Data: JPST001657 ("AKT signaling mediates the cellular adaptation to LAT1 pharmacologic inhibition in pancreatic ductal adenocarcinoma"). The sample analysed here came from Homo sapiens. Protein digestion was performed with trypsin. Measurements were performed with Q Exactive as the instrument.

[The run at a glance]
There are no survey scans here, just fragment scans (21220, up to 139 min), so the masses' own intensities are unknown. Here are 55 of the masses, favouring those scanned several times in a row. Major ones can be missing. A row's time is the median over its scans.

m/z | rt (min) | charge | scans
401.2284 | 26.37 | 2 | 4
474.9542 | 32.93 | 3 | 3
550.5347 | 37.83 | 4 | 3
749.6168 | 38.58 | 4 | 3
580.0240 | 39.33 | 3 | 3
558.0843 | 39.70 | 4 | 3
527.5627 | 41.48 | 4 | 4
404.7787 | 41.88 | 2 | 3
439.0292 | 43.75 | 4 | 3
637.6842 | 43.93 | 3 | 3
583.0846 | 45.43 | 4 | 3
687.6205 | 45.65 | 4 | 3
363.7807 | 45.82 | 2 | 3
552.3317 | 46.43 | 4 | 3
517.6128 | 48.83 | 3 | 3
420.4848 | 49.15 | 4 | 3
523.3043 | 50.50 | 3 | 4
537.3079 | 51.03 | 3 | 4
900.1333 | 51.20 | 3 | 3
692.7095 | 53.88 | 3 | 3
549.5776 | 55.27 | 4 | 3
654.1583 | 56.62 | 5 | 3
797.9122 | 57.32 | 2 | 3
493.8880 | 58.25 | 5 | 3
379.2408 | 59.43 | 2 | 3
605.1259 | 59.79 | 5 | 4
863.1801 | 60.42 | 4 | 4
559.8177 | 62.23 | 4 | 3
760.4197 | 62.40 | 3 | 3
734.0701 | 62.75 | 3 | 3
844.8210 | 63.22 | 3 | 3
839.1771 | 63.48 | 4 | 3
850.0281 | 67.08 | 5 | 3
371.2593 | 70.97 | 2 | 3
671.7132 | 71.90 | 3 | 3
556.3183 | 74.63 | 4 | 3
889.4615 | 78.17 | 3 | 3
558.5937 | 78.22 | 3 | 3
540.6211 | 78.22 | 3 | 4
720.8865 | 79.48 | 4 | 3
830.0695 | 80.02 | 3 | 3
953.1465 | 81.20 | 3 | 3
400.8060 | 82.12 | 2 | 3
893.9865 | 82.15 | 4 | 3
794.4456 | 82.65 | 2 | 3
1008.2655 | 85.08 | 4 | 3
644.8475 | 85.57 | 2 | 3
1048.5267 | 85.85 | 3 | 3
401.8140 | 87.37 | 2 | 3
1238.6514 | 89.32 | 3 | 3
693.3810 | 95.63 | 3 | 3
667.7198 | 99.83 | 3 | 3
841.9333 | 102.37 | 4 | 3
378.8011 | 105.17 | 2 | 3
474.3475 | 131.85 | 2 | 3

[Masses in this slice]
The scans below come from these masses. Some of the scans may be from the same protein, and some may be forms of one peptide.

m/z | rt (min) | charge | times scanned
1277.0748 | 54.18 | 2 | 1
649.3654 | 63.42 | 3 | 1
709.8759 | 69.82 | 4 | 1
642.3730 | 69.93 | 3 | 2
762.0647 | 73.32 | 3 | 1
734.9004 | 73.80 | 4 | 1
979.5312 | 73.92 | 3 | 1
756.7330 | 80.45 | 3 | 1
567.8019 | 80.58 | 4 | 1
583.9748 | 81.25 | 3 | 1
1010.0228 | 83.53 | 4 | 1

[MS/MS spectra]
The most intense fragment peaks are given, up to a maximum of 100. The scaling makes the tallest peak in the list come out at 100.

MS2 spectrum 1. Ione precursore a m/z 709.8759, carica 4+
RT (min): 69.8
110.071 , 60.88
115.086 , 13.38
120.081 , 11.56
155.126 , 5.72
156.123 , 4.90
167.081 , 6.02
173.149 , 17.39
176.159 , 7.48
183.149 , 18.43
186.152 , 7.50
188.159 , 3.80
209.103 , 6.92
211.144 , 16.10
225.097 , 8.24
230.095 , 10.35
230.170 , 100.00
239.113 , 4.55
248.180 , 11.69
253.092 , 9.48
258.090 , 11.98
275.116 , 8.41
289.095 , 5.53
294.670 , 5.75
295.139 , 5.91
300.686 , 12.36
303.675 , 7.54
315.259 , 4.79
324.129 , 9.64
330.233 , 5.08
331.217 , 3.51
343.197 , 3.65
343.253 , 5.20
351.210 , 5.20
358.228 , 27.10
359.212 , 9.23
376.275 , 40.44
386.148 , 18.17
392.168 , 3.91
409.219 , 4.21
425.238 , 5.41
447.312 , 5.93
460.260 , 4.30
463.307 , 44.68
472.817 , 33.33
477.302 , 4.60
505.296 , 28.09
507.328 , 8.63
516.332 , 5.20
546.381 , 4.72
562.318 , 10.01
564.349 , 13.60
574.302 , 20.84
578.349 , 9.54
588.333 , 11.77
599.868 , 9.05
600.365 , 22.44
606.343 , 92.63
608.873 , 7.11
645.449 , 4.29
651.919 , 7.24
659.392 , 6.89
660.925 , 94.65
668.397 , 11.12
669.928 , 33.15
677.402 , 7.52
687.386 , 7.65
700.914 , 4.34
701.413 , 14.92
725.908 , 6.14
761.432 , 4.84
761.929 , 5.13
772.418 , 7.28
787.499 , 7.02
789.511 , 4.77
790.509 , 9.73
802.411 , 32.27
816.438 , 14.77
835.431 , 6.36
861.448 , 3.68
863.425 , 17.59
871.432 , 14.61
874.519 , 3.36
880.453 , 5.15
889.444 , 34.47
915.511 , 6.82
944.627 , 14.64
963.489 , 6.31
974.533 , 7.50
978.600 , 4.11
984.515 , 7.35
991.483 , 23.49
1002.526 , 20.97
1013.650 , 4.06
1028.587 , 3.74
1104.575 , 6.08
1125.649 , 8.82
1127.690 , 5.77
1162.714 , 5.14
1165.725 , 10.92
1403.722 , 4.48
Match: (tmt)-QFTPC(cam)QLLADHANS(ph)PNK(tmt)K(tmt)
Assignment confidence: 0.99
Could also be: none in contention
Protein: Trifunctional enzyme subunit alpha, mitochondrial (HADHA, P40939)
Marked peaks: [(376.275, "y1"), (944.627, "y4"), (472.817, "y4++"), (358.228, "b1"), (505.296, "b2"), (606.343, "b3"), (863.425, "b5"), (991.483, "b6"), (1104.575, "b7"), (1403.722, "b10"), (1013.650, "y5-H3PO4"), (507.328, "y5-H3PO4++"), (1127.690, "y6-H3PO4"), (564.349, "y6-H3PO4++"), (599.868, "y7-H3PO4++"), (668.397, "y8-H3PO4++"), (725.908, "y9-H3PO4++"), (761.432, "y10-H3PO4++"), (874.519, "y12-H3PO4++"), (588.333, "b3-H2O"), (330.233, "a1"), (477.302, "a2"), (578.349, "a3"), (835.431, "a5"), (963.489, "a6"), (324.129, "internal ADH"), (386.148, "internal PC(cam)Q"), (110.071, "Imm-H"), (120.081, "Imm-F"), (230.170, "whole tag"), (761.929, "y10-H3PO4++ iso1")]

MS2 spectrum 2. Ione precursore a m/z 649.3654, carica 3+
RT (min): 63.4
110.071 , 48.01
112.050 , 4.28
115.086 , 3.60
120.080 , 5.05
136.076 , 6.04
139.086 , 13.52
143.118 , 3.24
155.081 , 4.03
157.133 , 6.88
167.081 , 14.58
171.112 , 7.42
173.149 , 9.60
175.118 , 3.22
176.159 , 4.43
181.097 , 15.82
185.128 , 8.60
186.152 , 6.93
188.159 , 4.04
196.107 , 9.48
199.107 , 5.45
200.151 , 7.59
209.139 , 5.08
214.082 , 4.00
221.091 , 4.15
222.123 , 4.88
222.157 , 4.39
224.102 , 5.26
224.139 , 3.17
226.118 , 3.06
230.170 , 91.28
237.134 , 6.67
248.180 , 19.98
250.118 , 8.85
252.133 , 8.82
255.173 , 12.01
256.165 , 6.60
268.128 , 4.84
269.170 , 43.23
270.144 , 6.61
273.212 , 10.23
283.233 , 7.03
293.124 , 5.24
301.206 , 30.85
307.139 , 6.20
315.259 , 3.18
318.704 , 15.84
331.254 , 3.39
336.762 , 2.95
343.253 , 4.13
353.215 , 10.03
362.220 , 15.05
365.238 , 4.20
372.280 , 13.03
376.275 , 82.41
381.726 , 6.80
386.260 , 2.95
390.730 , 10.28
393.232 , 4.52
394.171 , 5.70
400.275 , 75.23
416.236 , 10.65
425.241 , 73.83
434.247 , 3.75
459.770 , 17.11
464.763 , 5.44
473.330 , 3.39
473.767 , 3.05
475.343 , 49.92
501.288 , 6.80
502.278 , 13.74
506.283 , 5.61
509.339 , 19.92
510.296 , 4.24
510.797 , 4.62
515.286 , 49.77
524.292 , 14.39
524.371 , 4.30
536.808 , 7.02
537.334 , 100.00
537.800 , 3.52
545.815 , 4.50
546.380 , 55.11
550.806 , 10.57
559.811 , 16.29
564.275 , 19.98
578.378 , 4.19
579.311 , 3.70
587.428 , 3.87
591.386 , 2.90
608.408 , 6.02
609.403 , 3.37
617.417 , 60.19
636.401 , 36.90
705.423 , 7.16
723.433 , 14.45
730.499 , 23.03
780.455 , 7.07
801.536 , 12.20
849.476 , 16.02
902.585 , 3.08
Match: (tmt)-AVHVSGS(ph)PTALAAVK(tmt)
Assignment confidence: 0.99
Could also be: none in contention
Protein: Transcriptional regulator QRICH1 (QRICH1, Q2TAL8)
Marked peaks: [(376.275, "y1"), (475.343, "y2"), (546.380, "y3"), (617.417, "y4"), (730.499, "y5"), (801.536, "y6"), (902.585, "y7"), (301.206, "b1"), (400.275, "b2"), (537.334, "b3"), (269.170, "b3++"), (636.401, "b4"), (318.704, "b4++"), (723.433, "b5"), (362.220, "b5++"), (780.455, "b6"), (390.730, "b6++"), (705.423, "b5-H2O"), (353.215, "b5-H2O++"), (381.726, "b6-H2O++"), (849.476, "b7-H3PO4"), (425.241, "b7-H3PO4++"), (473.767, "b8-H3PO4++"), (524.292, "b9-H3PO4++"), (564.275, "b9-H2O++"), (559.811, "b10-H3PO4++"), (273.212, "a1"), (372.280, "a2"), (509.339, "a3"), (608.408, "a4"), (143.118, "internal AV-CO"), (157.133, "internal AL-CO"), (171.112, "internal AV"), (181.097, "internal PT-H2O"), (185.128, "internal AL"), (199.107, "internal PT"), (209.139, "internal VH-CO"), (237.134, "internal VH"), (252.133, "internal PTA-H2O"), (256.165, "internal ALA"), (270.144, "internal PTA"), (110.071, "Imm-H"), (230.170, "whole tag")]

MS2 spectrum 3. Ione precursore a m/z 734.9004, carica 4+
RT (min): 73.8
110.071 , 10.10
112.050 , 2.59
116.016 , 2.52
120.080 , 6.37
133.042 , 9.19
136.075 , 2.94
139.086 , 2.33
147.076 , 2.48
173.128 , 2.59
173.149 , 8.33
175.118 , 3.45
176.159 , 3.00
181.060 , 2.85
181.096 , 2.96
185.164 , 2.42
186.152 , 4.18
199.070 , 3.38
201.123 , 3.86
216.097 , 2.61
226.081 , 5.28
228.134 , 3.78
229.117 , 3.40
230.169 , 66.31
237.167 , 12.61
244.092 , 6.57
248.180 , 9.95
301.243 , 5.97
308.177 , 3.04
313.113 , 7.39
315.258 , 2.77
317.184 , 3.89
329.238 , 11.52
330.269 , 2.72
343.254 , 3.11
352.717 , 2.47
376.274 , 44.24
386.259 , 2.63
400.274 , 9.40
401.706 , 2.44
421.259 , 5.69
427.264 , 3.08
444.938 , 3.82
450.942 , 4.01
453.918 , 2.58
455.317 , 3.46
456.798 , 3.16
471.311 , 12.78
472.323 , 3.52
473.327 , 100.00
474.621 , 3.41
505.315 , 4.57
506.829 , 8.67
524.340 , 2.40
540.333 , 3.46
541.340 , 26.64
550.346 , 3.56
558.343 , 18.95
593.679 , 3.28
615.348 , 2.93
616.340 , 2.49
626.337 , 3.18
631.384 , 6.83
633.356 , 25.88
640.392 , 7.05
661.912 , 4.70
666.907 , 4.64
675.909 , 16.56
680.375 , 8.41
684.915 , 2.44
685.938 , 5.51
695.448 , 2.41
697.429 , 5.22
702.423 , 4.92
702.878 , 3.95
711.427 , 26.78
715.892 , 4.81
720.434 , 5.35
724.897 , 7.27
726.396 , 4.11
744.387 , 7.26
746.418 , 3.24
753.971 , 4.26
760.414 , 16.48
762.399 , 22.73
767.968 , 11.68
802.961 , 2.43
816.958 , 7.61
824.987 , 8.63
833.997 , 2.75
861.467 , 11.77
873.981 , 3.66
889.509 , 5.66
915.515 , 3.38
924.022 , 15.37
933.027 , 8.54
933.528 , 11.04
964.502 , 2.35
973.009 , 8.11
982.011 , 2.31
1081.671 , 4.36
Match: (tmt)-VAASPK(tmt)S(ph)PTAALNESLVEC(cam)PK(tmt)
Assignment confidence: 0.95
Could also be: none in contention
Protein: Centrosomal protein of 55 kDa (CEP55, Q53EZ4)
Marked peaks: [(376.274, "y1"), (473.327, "y2"), (237.167, "y2++"), (633.356, "y3"), (317.184, "y3++"), (762.399, "y4"), (861.467, "y5"), (329.238, "b1"), (400.274, "b2"), (471.311, "b3"), (558.343, "b4"), (506.829, "b6++"), (724.897, "b10++"), (760.414, "b11++"), (816.958, "b12++"), (873.981, "b13++"), (982.011, "b15++"), (455.317, "y2-H2O"), (615.348, "y3-H2O"), (744.387, "y4-H2O"), (540.333, "b4-H2O"), (1081.671, "b7-H3PO4"), (541.340, "b7-H3PO4++"), (640.392, "b9-H3PO4++"), (680.375, "b9-H2O++"), (675.909, "b10-H3PO4++"), (715.892, "b10-H2O++"), (711.427, "b11-H3PO4++"), (767.968, "b12-H3PO4++"), (824.987, "b13-H3PO4++"), (889.509, "b14-H3PO4++"), (933.027, "b15-H3PO4++"), (973.009, "b15-H2O++"), (301.243, "a1"), (173.128, "internal SL-CO"), (201.123, "internal SL"), (216.097, "internal NE-CO"), (226.081, "internal NE-H2O"), (228.134, "internal LN"), (229.117, "internal VE"), (244.092, "internal NE"), (133.042, "Imm-C(cam)"), (230.169, "whole tag"), (933.528, "b15-H3PO4++ iso1")]

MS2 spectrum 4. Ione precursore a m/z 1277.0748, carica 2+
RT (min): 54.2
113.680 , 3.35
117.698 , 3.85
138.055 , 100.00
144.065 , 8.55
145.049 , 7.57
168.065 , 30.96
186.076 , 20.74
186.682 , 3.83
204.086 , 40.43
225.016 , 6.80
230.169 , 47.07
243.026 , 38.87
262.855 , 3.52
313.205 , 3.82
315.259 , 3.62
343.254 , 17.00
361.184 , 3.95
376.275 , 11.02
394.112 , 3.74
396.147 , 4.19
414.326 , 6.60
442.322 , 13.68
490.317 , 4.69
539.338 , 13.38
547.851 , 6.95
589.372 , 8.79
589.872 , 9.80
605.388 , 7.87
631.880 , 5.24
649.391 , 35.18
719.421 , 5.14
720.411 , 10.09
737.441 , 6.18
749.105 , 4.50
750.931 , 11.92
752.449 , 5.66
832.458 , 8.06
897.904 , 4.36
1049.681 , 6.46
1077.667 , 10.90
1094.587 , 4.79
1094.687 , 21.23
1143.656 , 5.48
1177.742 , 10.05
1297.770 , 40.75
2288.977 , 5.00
Match: none found

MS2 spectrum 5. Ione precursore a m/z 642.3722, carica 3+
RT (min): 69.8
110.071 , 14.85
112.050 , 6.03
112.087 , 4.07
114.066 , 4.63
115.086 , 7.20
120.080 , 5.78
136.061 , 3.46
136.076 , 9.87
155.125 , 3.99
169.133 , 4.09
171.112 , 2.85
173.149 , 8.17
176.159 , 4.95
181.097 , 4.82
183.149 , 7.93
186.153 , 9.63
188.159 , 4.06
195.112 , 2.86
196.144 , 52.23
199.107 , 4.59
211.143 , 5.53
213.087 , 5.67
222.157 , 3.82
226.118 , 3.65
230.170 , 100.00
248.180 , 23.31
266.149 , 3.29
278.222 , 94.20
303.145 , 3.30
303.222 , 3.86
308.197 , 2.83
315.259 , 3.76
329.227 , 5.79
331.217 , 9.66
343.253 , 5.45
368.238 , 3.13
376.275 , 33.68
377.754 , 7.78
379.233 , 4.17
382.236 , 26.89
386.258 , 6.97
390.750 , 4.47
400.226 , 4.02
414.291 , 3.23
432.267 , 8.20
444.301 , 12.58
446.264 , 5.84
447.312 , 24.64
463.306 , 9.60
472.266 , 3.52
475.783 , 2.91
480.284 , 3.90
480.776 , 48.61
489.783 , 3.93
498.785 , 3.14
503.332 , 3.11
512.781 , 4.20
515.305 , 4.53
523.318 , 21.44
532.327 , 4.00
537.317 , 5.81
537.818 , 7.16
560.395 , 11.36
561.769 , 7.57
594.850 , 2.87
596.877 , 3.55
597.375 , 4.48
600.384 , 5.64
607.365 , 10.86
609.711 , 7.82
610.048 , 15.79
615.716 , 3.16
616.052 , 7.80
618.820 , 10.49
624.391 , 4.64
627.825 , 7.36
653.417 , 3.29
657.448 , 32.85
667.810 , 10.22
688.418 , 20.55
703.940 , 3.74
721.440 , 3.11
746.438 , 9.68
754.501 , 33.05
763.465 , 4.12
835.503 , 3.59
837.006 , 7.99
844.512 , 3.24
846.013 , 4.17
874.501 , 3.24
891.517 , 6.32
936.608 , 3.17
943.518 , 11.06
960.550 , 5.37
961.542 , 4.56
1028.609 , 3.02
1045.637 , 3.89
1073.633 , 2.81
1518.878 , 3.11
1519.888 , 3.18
Match: (tmt)-TLYRQS(ph)LPPLAK(tmt)
Assignment confidence: 0.99
Could also be: none in contention
Protein: Ras association domain-containing protein 8 (RASSF8, Q8NHQ8)
Marked peaks: [(376.275, "y1"), (447.312, "y2"), (560.395, "y3"), (657.448, "y4"), (329.227, "y4++"), (754.501, "y5"), (377.754, "y5++"), (331.217, "b1"), (444.301, "b2"), (607.365, "b3"), (763.465, "b4"), (382.236, "b4++"), (891.517, "b5"), (446.264, "b5++"), (936.608, "y7-H3PO4"), (746.438, "b4-NH3"), (874.501, "b5-NH3"), (960.550, "b6-H3PO4"), (480.776, "b6-H3PO4++"), (1073.633, "b7-H3PO4"), (537.317, "b7-H3PO4++"), (303.222, "a1"), (609.711, "precursor-H3PO4+++"), (308.197, "internal LPP"), (379.233, "internal PPLA"), (112.087, "Imm-R-NH3"), (136.076, "Imm-Y"), (230.170, "whole tag"), (537.818, "b7-H3PO4++ iso1"), (610.048, "precursor-H3PO4+++ iso1")]

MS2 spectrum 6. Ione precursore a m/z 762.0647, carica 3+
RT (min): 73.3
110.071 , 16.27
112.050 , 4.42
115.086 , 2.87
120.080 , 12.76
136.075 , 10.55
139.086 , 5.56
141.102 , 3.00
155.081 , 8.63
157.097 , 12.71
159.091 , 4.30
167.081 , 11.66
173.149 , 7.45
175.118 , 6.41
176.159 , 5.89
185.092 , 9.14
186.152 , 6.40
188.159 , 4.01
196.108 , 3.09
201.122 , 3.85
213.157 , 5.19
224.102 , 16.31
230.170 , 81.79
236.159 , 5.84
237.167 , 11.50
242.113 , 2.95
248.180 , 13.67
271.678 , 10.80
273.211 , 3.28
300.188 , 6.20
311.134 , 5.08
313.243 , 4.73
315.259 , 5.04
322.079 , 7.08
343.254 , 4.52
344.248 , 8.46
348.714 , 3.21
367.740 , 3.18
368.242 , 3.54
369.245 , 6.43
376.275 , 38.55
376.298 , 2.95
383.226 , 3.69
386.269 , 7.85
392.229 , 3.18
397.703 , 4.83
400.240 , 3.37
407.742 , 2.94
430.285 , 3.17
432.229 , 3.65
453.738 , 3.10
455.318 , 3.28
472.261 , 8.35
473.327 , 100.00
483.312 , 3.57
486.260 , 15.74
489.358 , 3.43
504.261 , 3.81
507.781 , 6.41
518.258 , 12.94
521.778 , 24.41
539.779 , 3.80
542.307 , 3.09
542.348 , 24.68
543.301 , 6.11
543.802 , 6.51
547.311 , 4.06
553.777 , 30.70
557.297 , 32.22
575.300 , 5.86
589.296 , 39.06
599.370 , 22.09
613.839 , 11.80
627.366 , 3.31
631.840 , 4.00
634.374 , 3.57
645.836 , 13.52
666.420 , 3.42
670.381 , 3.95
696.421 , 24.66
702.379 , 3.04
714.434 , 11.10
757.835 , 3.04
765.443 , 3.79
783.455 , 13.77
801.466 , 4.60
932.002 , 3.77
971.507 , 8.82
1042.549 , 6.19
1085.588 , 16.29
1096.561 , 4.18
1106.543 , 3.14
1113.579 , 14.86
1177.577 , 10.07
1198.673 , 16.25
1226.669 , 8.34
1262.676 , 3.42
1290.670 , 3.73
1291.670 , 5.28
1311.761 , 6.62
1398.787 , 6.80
Match: (tmt)-RPM(ox)EFEAALLSPGS(ph)PK(tmt)
Assignment confidence: 0.99
Could also be: none in contention
Protein: Akirin-1 (AKIRIN1, Q9H9L7)
Marked peaks: [(376.275, "y1"), (473.327, "y2"), (237.167, "y2++"), (397.703, "y5++"), (386.269, "b1"), (453.738, "b5++"), (518.258, "b6++"), (1106.543, "b7"), (553.777, "b7++"), (1177.577, "b8"), (589.296, "b8++"), (1290.670, "b9"), (645.836, "b9++"), (702.379, "b10++"), (455.318, "y2-H2O"), (542.348, "y3-H3PO4"), (271.678, "y3-H3PO4++"), (599.370, "y4-H3PO4"), (300.188, "y4-H3PO4++"), (696.421, "y5-H3PO4"), (348.714, "y5-H3PO4++"), (783.455, "y6-H3PO4"), (392.229, "y6-H3PO4++"), (971.507, "b6-CH4SO"), (1042.549, "b7-CH4SO"), (1113.579, "b8-CH4SO"), (1226.669, "b9-CH4SO"), (1262.676, "a9"), (224.102, "internal SPG-H2O"), (242.113, "internal SPG"), (322.079, "internal PGS(ph)"), (120.080, "Imm-F"), (230.170, "whole tag"), (1291.670, "b9 iso1")]

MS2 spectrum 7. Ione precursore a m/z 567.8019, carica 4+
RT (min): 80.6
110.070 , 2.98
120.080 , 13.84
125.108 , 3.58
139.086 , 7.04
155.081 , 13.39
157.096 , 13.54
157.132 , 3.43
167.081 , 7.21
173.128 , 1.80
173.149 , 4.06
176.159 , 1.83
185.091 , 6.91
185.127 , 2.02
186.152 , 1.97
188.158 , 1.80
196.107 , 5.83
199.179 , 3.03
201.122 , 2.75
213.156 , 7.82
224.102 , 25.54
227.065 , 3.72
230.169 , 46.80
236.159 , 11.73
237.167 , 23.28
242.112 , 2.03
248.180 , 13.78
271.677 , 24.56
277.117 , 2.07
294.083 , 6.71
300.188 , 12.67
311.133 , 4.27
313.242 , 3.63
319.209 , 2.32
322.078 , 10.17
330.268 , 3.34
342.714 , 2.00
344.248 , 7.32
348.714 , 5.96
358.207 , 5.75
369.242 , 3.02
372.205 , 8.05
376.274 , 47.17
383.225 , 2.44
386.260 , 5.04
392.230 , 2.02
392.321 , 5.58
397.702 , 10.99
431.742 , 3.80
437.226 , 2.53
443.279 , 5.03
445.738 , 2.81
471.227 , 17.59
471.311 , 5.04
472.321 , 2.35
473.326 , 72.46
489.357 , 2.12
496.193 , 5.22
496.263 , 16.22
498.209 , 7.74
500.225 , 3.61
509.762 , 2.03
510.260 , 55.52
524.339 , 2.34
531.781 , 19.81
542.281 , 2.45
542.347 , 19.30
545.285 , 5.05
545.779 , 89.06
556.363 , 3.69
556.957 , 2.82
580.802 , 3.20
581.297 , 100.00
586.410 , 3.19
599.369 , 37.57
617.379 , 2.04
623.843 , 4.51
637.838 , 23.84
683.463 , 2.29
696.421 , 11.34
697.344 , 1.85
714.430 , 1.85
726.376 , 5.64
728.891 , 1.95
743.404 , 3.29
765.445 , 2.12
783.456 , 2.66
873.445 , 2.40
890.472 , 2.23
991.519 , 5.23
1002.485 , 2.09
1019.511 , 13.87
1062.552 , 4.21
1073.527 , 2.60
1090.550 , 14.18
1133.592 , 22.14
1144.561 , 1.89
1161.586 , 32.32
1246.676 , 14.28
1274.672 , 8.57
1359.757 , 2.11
Relative to scan 6, the neutral mass is about 15.99 Da lighter. Shared peaks include that scan's y1, y2, y2++ and y5++. Moved by the same mass, divided by the ion's charge: scan 6's b5++ to 445.738, b6++ to 510.260, b7 to 1090.550, b7++ to 545.779, b8 to 1161.586.
Match: (tmt)-RPMEFEAALLSPGS(ph)PK(tmt)
Assignment confidence: 0.99
Could also be: none in contention
Protein: Akirin-1 (AKIRIN1, Q9H9L7)
Marked peaks: [(376.274, "y1"), (473.326, "y2"), (237.167, "y2++"), (697.344, "y4"), (397.702, "y5++"), (743.404, "b4"), (372.205, "b4++"), (890.472, "b5"), (445.738, "b5++"), (1019.511, "b6"), (510.260, "b6++"), (1090.550, "b7"), (545.779, "b7++"), (1161.586, "b8"), (581.297, "b8++"), (1274.672, "b9"), (637.838, "b9++"), (542.347, "y3-H3PO4"), (271.677, "y3-H3PO4++"), (599.369, "y4-H3PO4"), (300.188, "y4-H3PO4++"), (696.421, "y5-H3PO4"), (348.714, "y5-H3PO4++"), (783.456, "y6-H3PO4"), (392.230, "y6-H3PO4++"), (726.376, "b4-NH3"), (873.445, "b5-NH3"), (437.226, "b5-NH3++"), (1002.485, "b6-NH3"), (1073.527, "b7-NH3"), (1144.561, "b8-NH3"), (728.891, "b11-H2O++"), (991.519, "a6"), (1062.552, "a7"), (1133.592, "a8"), (1246.676, "a9"), (155.081, "internal PG"), (157.096, "internal SP-CO"), (157.132, "internal AL-CO"), (167.081, "internal SP-H2O"), (173.128, "internal LS-CO"), (185.091, "internal SP"), (185.127, "internal AL"), (201.122, "internal LS"), (224.102, "internal SPG-H2O"), (242.112, "internal SPG"), (277.117, "internal EF"), (322.078, "internal PGS(ph)"), (120.080, "Imm-F"), (230.169, "whole tag")]

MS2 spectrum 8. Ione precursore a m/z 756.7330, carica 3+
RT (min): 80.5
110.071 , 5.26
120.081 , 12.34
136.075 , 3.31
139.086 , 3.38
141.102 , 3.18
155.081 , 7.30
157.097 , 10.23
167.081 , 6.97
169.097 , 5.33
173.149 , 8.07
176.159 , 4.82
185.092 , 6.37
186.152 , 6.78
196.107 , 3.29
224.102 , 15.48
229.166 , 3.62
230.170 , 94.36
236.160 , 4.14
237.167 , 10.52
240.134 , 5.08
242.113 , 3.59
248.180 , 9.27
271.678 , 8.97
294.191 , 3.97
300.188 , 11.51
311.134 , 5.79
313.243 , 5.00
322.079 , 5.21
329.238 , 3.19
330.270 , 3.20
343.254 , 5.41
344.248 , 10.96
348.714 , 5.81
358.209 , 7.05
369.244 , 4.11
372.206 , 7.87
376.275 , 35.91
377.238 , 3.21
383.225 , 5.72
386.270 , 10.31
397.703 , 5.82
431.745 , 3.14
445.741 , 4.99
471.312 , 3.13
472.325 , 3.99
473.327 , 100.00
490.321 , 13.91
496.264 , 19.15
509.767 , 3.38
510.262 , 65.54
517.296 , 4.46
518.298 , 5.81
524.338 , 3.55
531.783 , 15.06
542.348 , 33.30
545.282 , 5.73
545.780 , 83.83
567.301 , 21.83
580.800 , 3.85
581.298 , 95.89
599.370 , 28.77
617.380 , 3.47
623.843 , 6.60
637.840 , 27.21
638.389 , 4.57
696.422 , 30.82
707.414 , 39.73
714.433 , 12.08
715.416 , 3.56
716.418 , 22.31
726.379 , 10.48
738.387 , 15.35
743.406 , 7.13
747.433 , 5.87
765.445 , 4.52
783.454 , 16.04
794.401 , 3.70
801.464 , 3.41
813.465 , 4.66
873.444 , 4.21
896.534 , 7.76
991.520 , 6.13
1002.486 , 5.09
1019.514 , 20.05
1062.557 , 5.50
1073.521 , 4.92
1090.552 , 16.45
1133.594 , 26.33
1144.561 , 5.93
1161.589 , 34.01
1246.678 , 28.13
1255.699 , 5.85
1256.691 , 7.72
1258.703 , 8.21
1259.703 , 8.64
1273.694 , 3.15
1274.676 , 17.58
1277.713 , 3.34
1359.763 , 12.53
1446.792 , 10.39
The same neutral mass as scan 7, at another charge and at about the same time. Shared peaks include that scan's b8, b8++, b9, b9++, y1, y2, y2++ and y5++.
Match: (tmt)-RPMEFEAALLSPGS(ph)PK(tmt)
Assignment confidence: 0.99
Could also be: none in contention
Protein: Akirin-1 (AKIRIN1, Q9H9L7)
Marked peaks: [(376.275, "y1"), (473.327, "y2"), (237.167, "y2++"), (794.401, "y5"), (397.703, "y5++"), (386.270, "b1"), (743.406, "b4"), (372.206, "b4++"), (445.741, "b5++"), (1019.514, "b6"), (510.262, "b6++"), (1090.552, "b7"), (545.780, "b7++"), (1161.589, "b8"), (581.298, "b8++"), (1274.676, "b9"), (637.840, "b9++"), (542.348, "y3-H3PO4"), (271.678, "y3-H3PO4++"), (599.370, "y4-H3PO4"), (300.188, "y4-H3PO4++"), (696.422, "y5-H3PO4"), (348.714, "y5-H3PO4++"), (783.454, "y6-H3PO4"), (896.534, "y7-H3PO4"), (726.379, "b4-NH3"), (873.444, "b5-NH3"), (1002.486, "b6-NH3"), (1073.521, "b7-NH3"), (1144.561, "b8-NH3"), (991.520, "a6"), (1062.557, "a7"), (1133.594, "a8"), (1246.678, "a9"), (155.081, "internal PG"), (157.097, "internal SP-CO"), (167.081, "internal SP-H2O"), (185.092, "internal SP"), (224.102, "internal SPG-H2O"), (242.113, "internal SPG"), (322.079, "internal PGS(ph)"), (120.081, "Imm-F"), (230.170, "whole tag")]

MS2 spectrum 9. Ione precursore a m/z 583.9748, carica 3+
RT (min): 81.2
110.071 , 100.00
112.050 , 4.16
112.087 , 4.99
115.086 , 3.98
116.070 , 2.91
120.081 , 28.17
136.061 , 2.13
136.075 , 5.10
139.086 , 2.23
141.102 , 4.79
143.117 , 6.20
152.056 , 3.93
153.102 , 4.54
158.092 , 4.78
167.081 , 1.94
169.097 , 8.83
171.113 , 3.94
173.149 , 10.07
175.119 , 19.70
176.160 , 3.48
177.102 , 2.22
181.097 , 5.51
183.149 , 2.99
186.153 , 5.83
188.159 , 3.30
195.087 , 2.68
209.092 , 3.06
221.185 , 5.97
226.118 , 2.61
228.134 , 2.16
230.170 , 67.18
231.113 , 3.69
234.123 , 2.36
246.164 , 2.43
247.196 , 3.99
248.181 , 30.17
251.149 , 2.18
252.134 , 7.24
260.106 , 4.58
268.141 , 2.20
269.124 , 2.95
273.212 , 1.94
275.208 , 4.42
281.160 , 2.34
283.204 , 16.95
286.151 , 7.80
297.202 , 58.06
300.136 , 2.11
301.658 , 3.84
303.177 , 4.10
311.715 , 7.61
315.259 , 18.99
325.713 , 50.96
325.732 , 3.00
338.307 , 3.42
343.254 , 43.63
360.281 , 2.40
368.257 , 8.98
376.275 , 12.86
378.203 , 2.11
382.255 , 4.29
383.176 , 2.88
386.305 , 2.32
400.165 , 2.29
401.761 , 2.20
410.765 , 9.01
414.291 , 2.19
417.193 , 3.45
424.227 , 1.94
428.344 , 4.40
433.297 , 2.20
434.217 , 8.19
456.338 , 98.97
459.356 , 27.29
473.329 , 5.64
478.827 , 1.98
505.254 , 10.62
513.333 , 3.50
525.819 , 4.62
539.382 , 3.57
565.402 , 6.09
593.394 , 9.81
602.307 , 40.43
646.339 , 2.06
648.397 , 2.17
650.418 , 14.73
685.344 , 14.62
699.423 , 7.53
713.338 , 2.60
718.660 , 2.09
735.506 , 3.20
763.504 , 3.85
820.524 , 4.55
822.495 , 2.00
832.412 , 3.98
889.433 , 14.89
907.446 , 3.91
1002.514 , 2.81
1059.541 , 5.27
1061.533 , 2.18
Match: (tmt)-ILHGLGFT(ph)PAMQR
Assignment confidence: 0.99
Could also be: none in contention
Protein: ATP-binding cassette sub-family F member 2 (ABCF2, Q9UG63)
Marked peaks: [(175.119, "y1"), (303.177, "y2"), (434.217, "y3"), (505.254, "y4"), (602.307, "y5"), (301.658, "y5++"), (343.254, "b1"), (456.338, "b2"), (593.394, "b3"), (297.202, "b3++"), (650.418, "b4"), (325.713, "b4++"), (763.504, "b5"), (382.255, "b5++"), (820.524, "b6"), (410.765, "b6++"), (158.092, "y1-NH3"), (286.151, "y2-NH3"), (417.193, "y3-NH3"), (685.344, "y6-H3PO4"), (832.412, "y7-H3PO4"), (889.433, "y8-H3PO4"), (1002.514, "y9-H3PO4"), (1059.541, "y10-H3PO4"), (401.761, "b6-H2O++"), (525.819, "b8-H3PO4++"), (315.259, "a1"), (428.344, "a2"), (565.402, "a3"), (735.506, "a5"), (141.102, "internal PA-CO"), (143.117, "internal GL-CO"), (169.097, "internal PA"), (171.113, "internal GL"), (195.087, "internal HG"), (228.134, "internal GLG"), (251.149, "internal LH"), (260.106, "internal MQ"), (300.136, "internal PAM"), (110.071, "Imm-H"), (112.087, "Imm-R-NH3"), (120.081, "Imm-F"), (230.170, "whole tag")]

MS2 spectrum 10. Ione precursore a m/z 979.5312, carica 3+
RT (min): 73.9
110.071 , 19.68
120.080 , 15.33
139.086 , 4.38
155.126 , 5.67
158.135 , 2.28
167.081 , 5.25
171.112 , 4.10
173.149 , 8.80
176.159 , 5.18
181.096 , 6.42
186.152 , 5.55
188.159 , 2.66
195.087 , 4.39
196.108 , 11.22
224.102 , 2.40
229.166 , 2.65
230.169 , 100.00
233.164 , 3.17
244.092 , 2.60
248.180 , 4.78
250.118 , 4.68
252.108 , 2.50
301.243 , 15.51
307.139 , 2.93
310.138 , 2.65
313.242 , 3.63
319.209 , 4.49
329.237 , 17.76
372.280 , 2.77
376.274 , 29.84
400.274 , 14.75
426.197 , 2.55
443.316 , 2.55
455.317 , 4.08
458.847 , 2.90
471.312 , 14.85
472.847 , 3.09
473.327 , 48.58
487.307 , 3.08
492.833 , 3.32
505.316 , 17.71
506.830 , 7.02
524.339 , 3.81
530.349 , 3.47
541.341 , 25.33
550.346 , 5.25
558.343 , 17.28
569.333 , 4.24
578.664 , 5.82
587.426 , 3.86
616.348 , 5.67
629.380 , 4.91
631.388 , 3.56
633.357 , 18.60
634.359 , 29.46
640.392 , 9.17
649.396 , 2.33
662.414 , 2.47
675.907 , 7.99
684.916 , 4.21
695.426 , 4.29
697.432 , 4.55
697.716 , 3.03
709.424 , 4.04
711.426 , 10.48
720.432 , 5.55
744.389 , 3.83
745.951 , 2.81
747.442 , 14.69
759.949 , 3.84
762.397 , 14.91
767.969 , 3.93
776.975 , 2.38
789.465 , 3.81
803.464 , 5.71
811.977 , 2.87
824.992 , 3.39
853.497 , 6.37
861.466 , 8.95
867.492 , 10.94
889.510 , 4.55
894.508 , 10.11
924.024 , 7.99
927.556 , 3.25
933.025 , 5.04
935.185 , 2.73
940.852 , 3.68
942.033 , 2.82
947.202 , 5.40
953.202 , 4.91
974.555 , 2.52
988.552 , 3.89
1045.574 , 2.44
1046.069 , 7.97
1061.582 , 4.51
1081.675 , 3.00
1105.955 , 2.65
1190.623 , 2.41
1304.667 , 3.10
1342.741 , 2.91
The same neutral mass as scan 3, in a different charge state and at about the same time. Recurring here: scan 3's b3, b4, b6++, y1, y2, y3, y4 and y5.
Match: (tmt)-VAASPK(tmt)S(ph)PTAALNESLVEC(cam)PK(tmt)
Assignment confidence: 0.85
Could also be: (tmt)-VAASPK(tmt)SPT(ph)AALNESLVEC(cam)PK(tmt) (prob. 0.10)
The site of the modification is ambiguous.
Protein: Centrosomal protein of 55 kDa (CEP55, Q53EZ4)
Marked peaks (top candidate): [(376.274, "y1"), (473.327, "y2"), (633.357, "y3"), (762.397, "y4"), (861.466, "y5"), (974.555, "y6"), (1061.582, "y7"), (1190.623, "y8"), (1304.667, "y9"), (329.237, "b1"), (400.274, "b2"), (471.312, "b3"), (558.343, "b4"), (506.830, "b6++"), (455.317, "y2-H2O"), (744.389, "y4-H2O"), (1081.675, "b7-H3PO4"), (541.341, "b7-H3PO4++"), (640.392, "b9-H3PO4++"), (675.907, "b10-H3PO4++"), (711.426, "b11-H3PO4++"), (767.969, "b12-H3PO4++"), (824.992, "b13-H3PO4++"), (889.510, "b14-H3PO4++"), (933.025, "b15-H3PO4++"), (301.243, "a1"), (372.280, "a2"), (443.316, "a3"), (530.349, "a4"), (230.169, "whole tag")]

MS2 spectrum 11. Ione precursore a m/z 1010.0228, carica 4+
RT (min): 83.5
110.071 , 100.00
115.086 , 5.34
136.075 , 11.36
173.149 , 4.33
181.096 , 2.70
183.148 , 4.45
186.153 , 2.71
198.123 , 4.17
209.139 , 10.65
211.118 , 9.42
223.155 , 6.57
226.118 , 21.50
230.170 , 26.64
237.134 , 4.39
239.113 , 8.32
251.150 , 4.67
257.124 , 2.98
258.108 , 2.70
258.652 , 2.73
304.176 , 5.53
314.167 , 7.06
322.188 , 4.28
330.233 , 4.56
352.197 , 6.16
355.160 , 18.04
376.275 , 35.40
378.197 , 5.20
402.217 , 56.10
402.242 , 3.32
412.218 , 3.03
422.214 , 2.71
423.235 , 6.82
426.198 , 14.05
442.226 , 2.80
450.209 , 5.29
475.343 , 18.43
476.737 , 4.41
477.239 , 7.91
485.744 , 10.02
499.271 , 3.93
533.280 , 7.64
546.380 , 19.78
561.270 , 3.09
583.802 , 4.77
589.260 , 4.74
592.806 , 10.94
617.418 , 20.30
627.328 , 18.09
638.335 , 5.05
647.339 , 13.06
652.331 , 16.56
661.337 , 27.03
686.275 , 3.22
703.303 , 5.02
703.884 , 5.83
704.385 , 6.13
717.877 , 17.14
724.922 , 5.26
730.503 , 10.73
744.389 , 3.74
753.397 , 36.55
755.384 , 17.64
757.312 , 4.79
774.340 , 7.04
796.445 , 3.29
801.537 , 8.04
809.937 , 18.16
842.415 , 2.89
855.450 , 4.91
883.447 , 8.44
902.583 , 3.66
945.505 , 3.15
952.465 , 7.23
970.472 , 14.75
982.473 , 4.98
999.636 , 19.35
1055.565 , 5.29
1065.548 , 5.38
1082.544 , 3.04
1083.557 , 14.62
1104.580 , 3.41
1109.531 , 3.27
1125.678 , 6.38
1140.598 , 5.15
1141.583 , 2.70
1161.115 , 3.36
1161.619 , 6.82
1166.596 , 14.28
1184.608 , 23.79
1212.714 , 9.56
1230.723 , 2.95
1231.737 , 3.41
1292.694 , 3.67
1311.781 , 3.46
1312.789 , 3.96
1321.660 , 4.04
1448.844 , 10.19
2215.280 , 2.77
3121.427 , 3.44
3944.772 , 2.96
Relative to scan 2, the neutral mass is about 2090.99 Da heavier. The peaks in common include that scan's y1, y2, y3, y4, y5, y6 and y7.
Match: (tmt)-GDPQQQSITHIAIPQEAYNAVHVSGS(ph)PTALAAVK(tmt)
Assignment confidence: 0.85
Could also be: (tmt)-GDPQQQSITHIAIPQEAYNAVHVS(ph)GSPTALAAVK(tmt) (prob. 0.05)
The site of the modification is ambiguous.
Protein: Transcriptional regulator QRICH1 (QRICH1, Q2TAL8)
Marked peaks (top candidate): [(376.275, "y1"), (475.343, "y2"), (546.380, "y3"), (617.418, "y4"), (730.503, "y5"), (801.537, "y6"), (902.583, "y7"), (999.636, "y8"), (402.217, "b2"), (499.271, "b3"), (627.328, "b4"), (755.384, "b5"), (883.447, "b6"), (970.472, "b7"), (1083.557, "b8"), (1184.608, "b9"), (1321.660, "b10"), (661.337, "b10++"), (717.877, "b11++"), (753.397, "b12++"), (809.937, "b13++"), (1125.678, "y10-H3PO4"), (1212.714, "y11-H3PO4"), (647.339, "y11-NH3++"), (1311.781, "y12-H3PO4"), (1448.844, "y13-H3PO4"), (724.922, "y13-H3PO4++"), (1161.115, "y21-H3PO4++"), (952.465, "b7-H2O"), (1065.548, "b8-H2O"), (1166.596, "b9-H2O"), (652.331, "b10-H2O++"), (744.389, "b12-H2O++"), (855.450, "a6"), (1055.565, "a8"), (198.123, "internal PQ-CO"), (209.139, "internal VH-CO"), (211.118, "internal TH-CO"), (223.155, "internal HI-CO"), (226.118, "internal PQ"), (237.134, "internal VH"), (239.113, "internal TH"), (251.150, "internal HI"), (257.124, "internal QQ"), (258.108, "internal QE"), (322.188, "internal HIA"), (352.197, "internal ITH"), (355.160, "internal PQE"), (422.214, "internal NAVH"), (423.235, "internal THIA"), (426.198, "internal PQEA"), (589.260, "internal PQEAY"), (703.303, "internal PQEAYN"), (110.071, "Imm-H"), (136.075, "Imm-Y"), (230.170, "whole tag"), (1161.619, "y21-H3PO4++ iso1"), (1312.789, "y12-H3PO4 iso1")]

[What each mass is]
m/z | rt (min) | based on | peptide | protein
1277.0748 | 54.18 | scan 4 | unknown | -
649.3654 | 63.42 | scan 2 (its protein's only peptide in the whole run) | (tmt)-AVHVSGS(ph)PTALAAVK(tmt) | QRICH1 (rests on one peptide)
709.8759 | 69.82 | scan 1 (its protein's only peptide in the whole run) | (tmt)-QFTPC(cam)QLLADHANS(ph)PNK(tmt)K(tmt) | HADHA (rests on one peptide)
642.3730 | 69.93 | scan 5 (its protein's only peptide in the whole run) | (tmt)-TLYRQS(ph)LPPLAK(tmt) | RASSF8 (rests on one peptide)
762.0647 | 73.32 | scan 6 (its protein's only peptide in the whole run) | (tmt)-RPM(ox)EFEAALLSPGS(ph)PK(tmt) | AKIRIN1 (rests on one peptide)
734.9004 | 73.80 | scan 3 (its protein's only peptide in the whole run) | (tmt)-VAASPK(tmt)S(ph)PTAALNESLVEC(cam)PK(tmt) | CEP55 (rests on one peptide)
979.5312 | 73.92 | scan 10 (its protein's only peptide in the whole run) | (tmt)-VAASPK(tmt)S(ph)PTAALNESLVEC(cam)PK(tmt) (site uncertain) | CEP55 (rests on one peptide)
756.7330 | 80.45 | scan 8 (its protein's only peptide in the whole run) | (tmt)-RPMEFEAALLSPGS(ph)PK(tmt) | AKIRIN1 (rests on one peptide)
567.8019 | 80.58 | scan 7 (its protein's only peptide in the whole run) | (tmt)-RPMEFEAALLSPGS(ph)PK(tmt) | AKIRIN1 (rests on one peptide)
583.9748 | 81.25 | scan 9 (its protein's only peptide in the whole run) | (tmt)-ILHGLGFT(ph)PAMQR | ABCF2 (rests on one peptide)
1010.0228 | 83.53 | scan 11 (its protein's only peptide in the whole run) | (tmt)-GDPQQQSITHIAIPQEAYNAVHVSGS(ph)PTALAAVK(tmt) (site uncertain) | QRICH1 (rests on one peptide)

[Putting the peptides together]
- Scans 2 and 11: 2 peptides of Transcriptional regulator QRICH1 (QRICH1, Q2TAL8). These scans cover residues 320-353 of its 776 residues.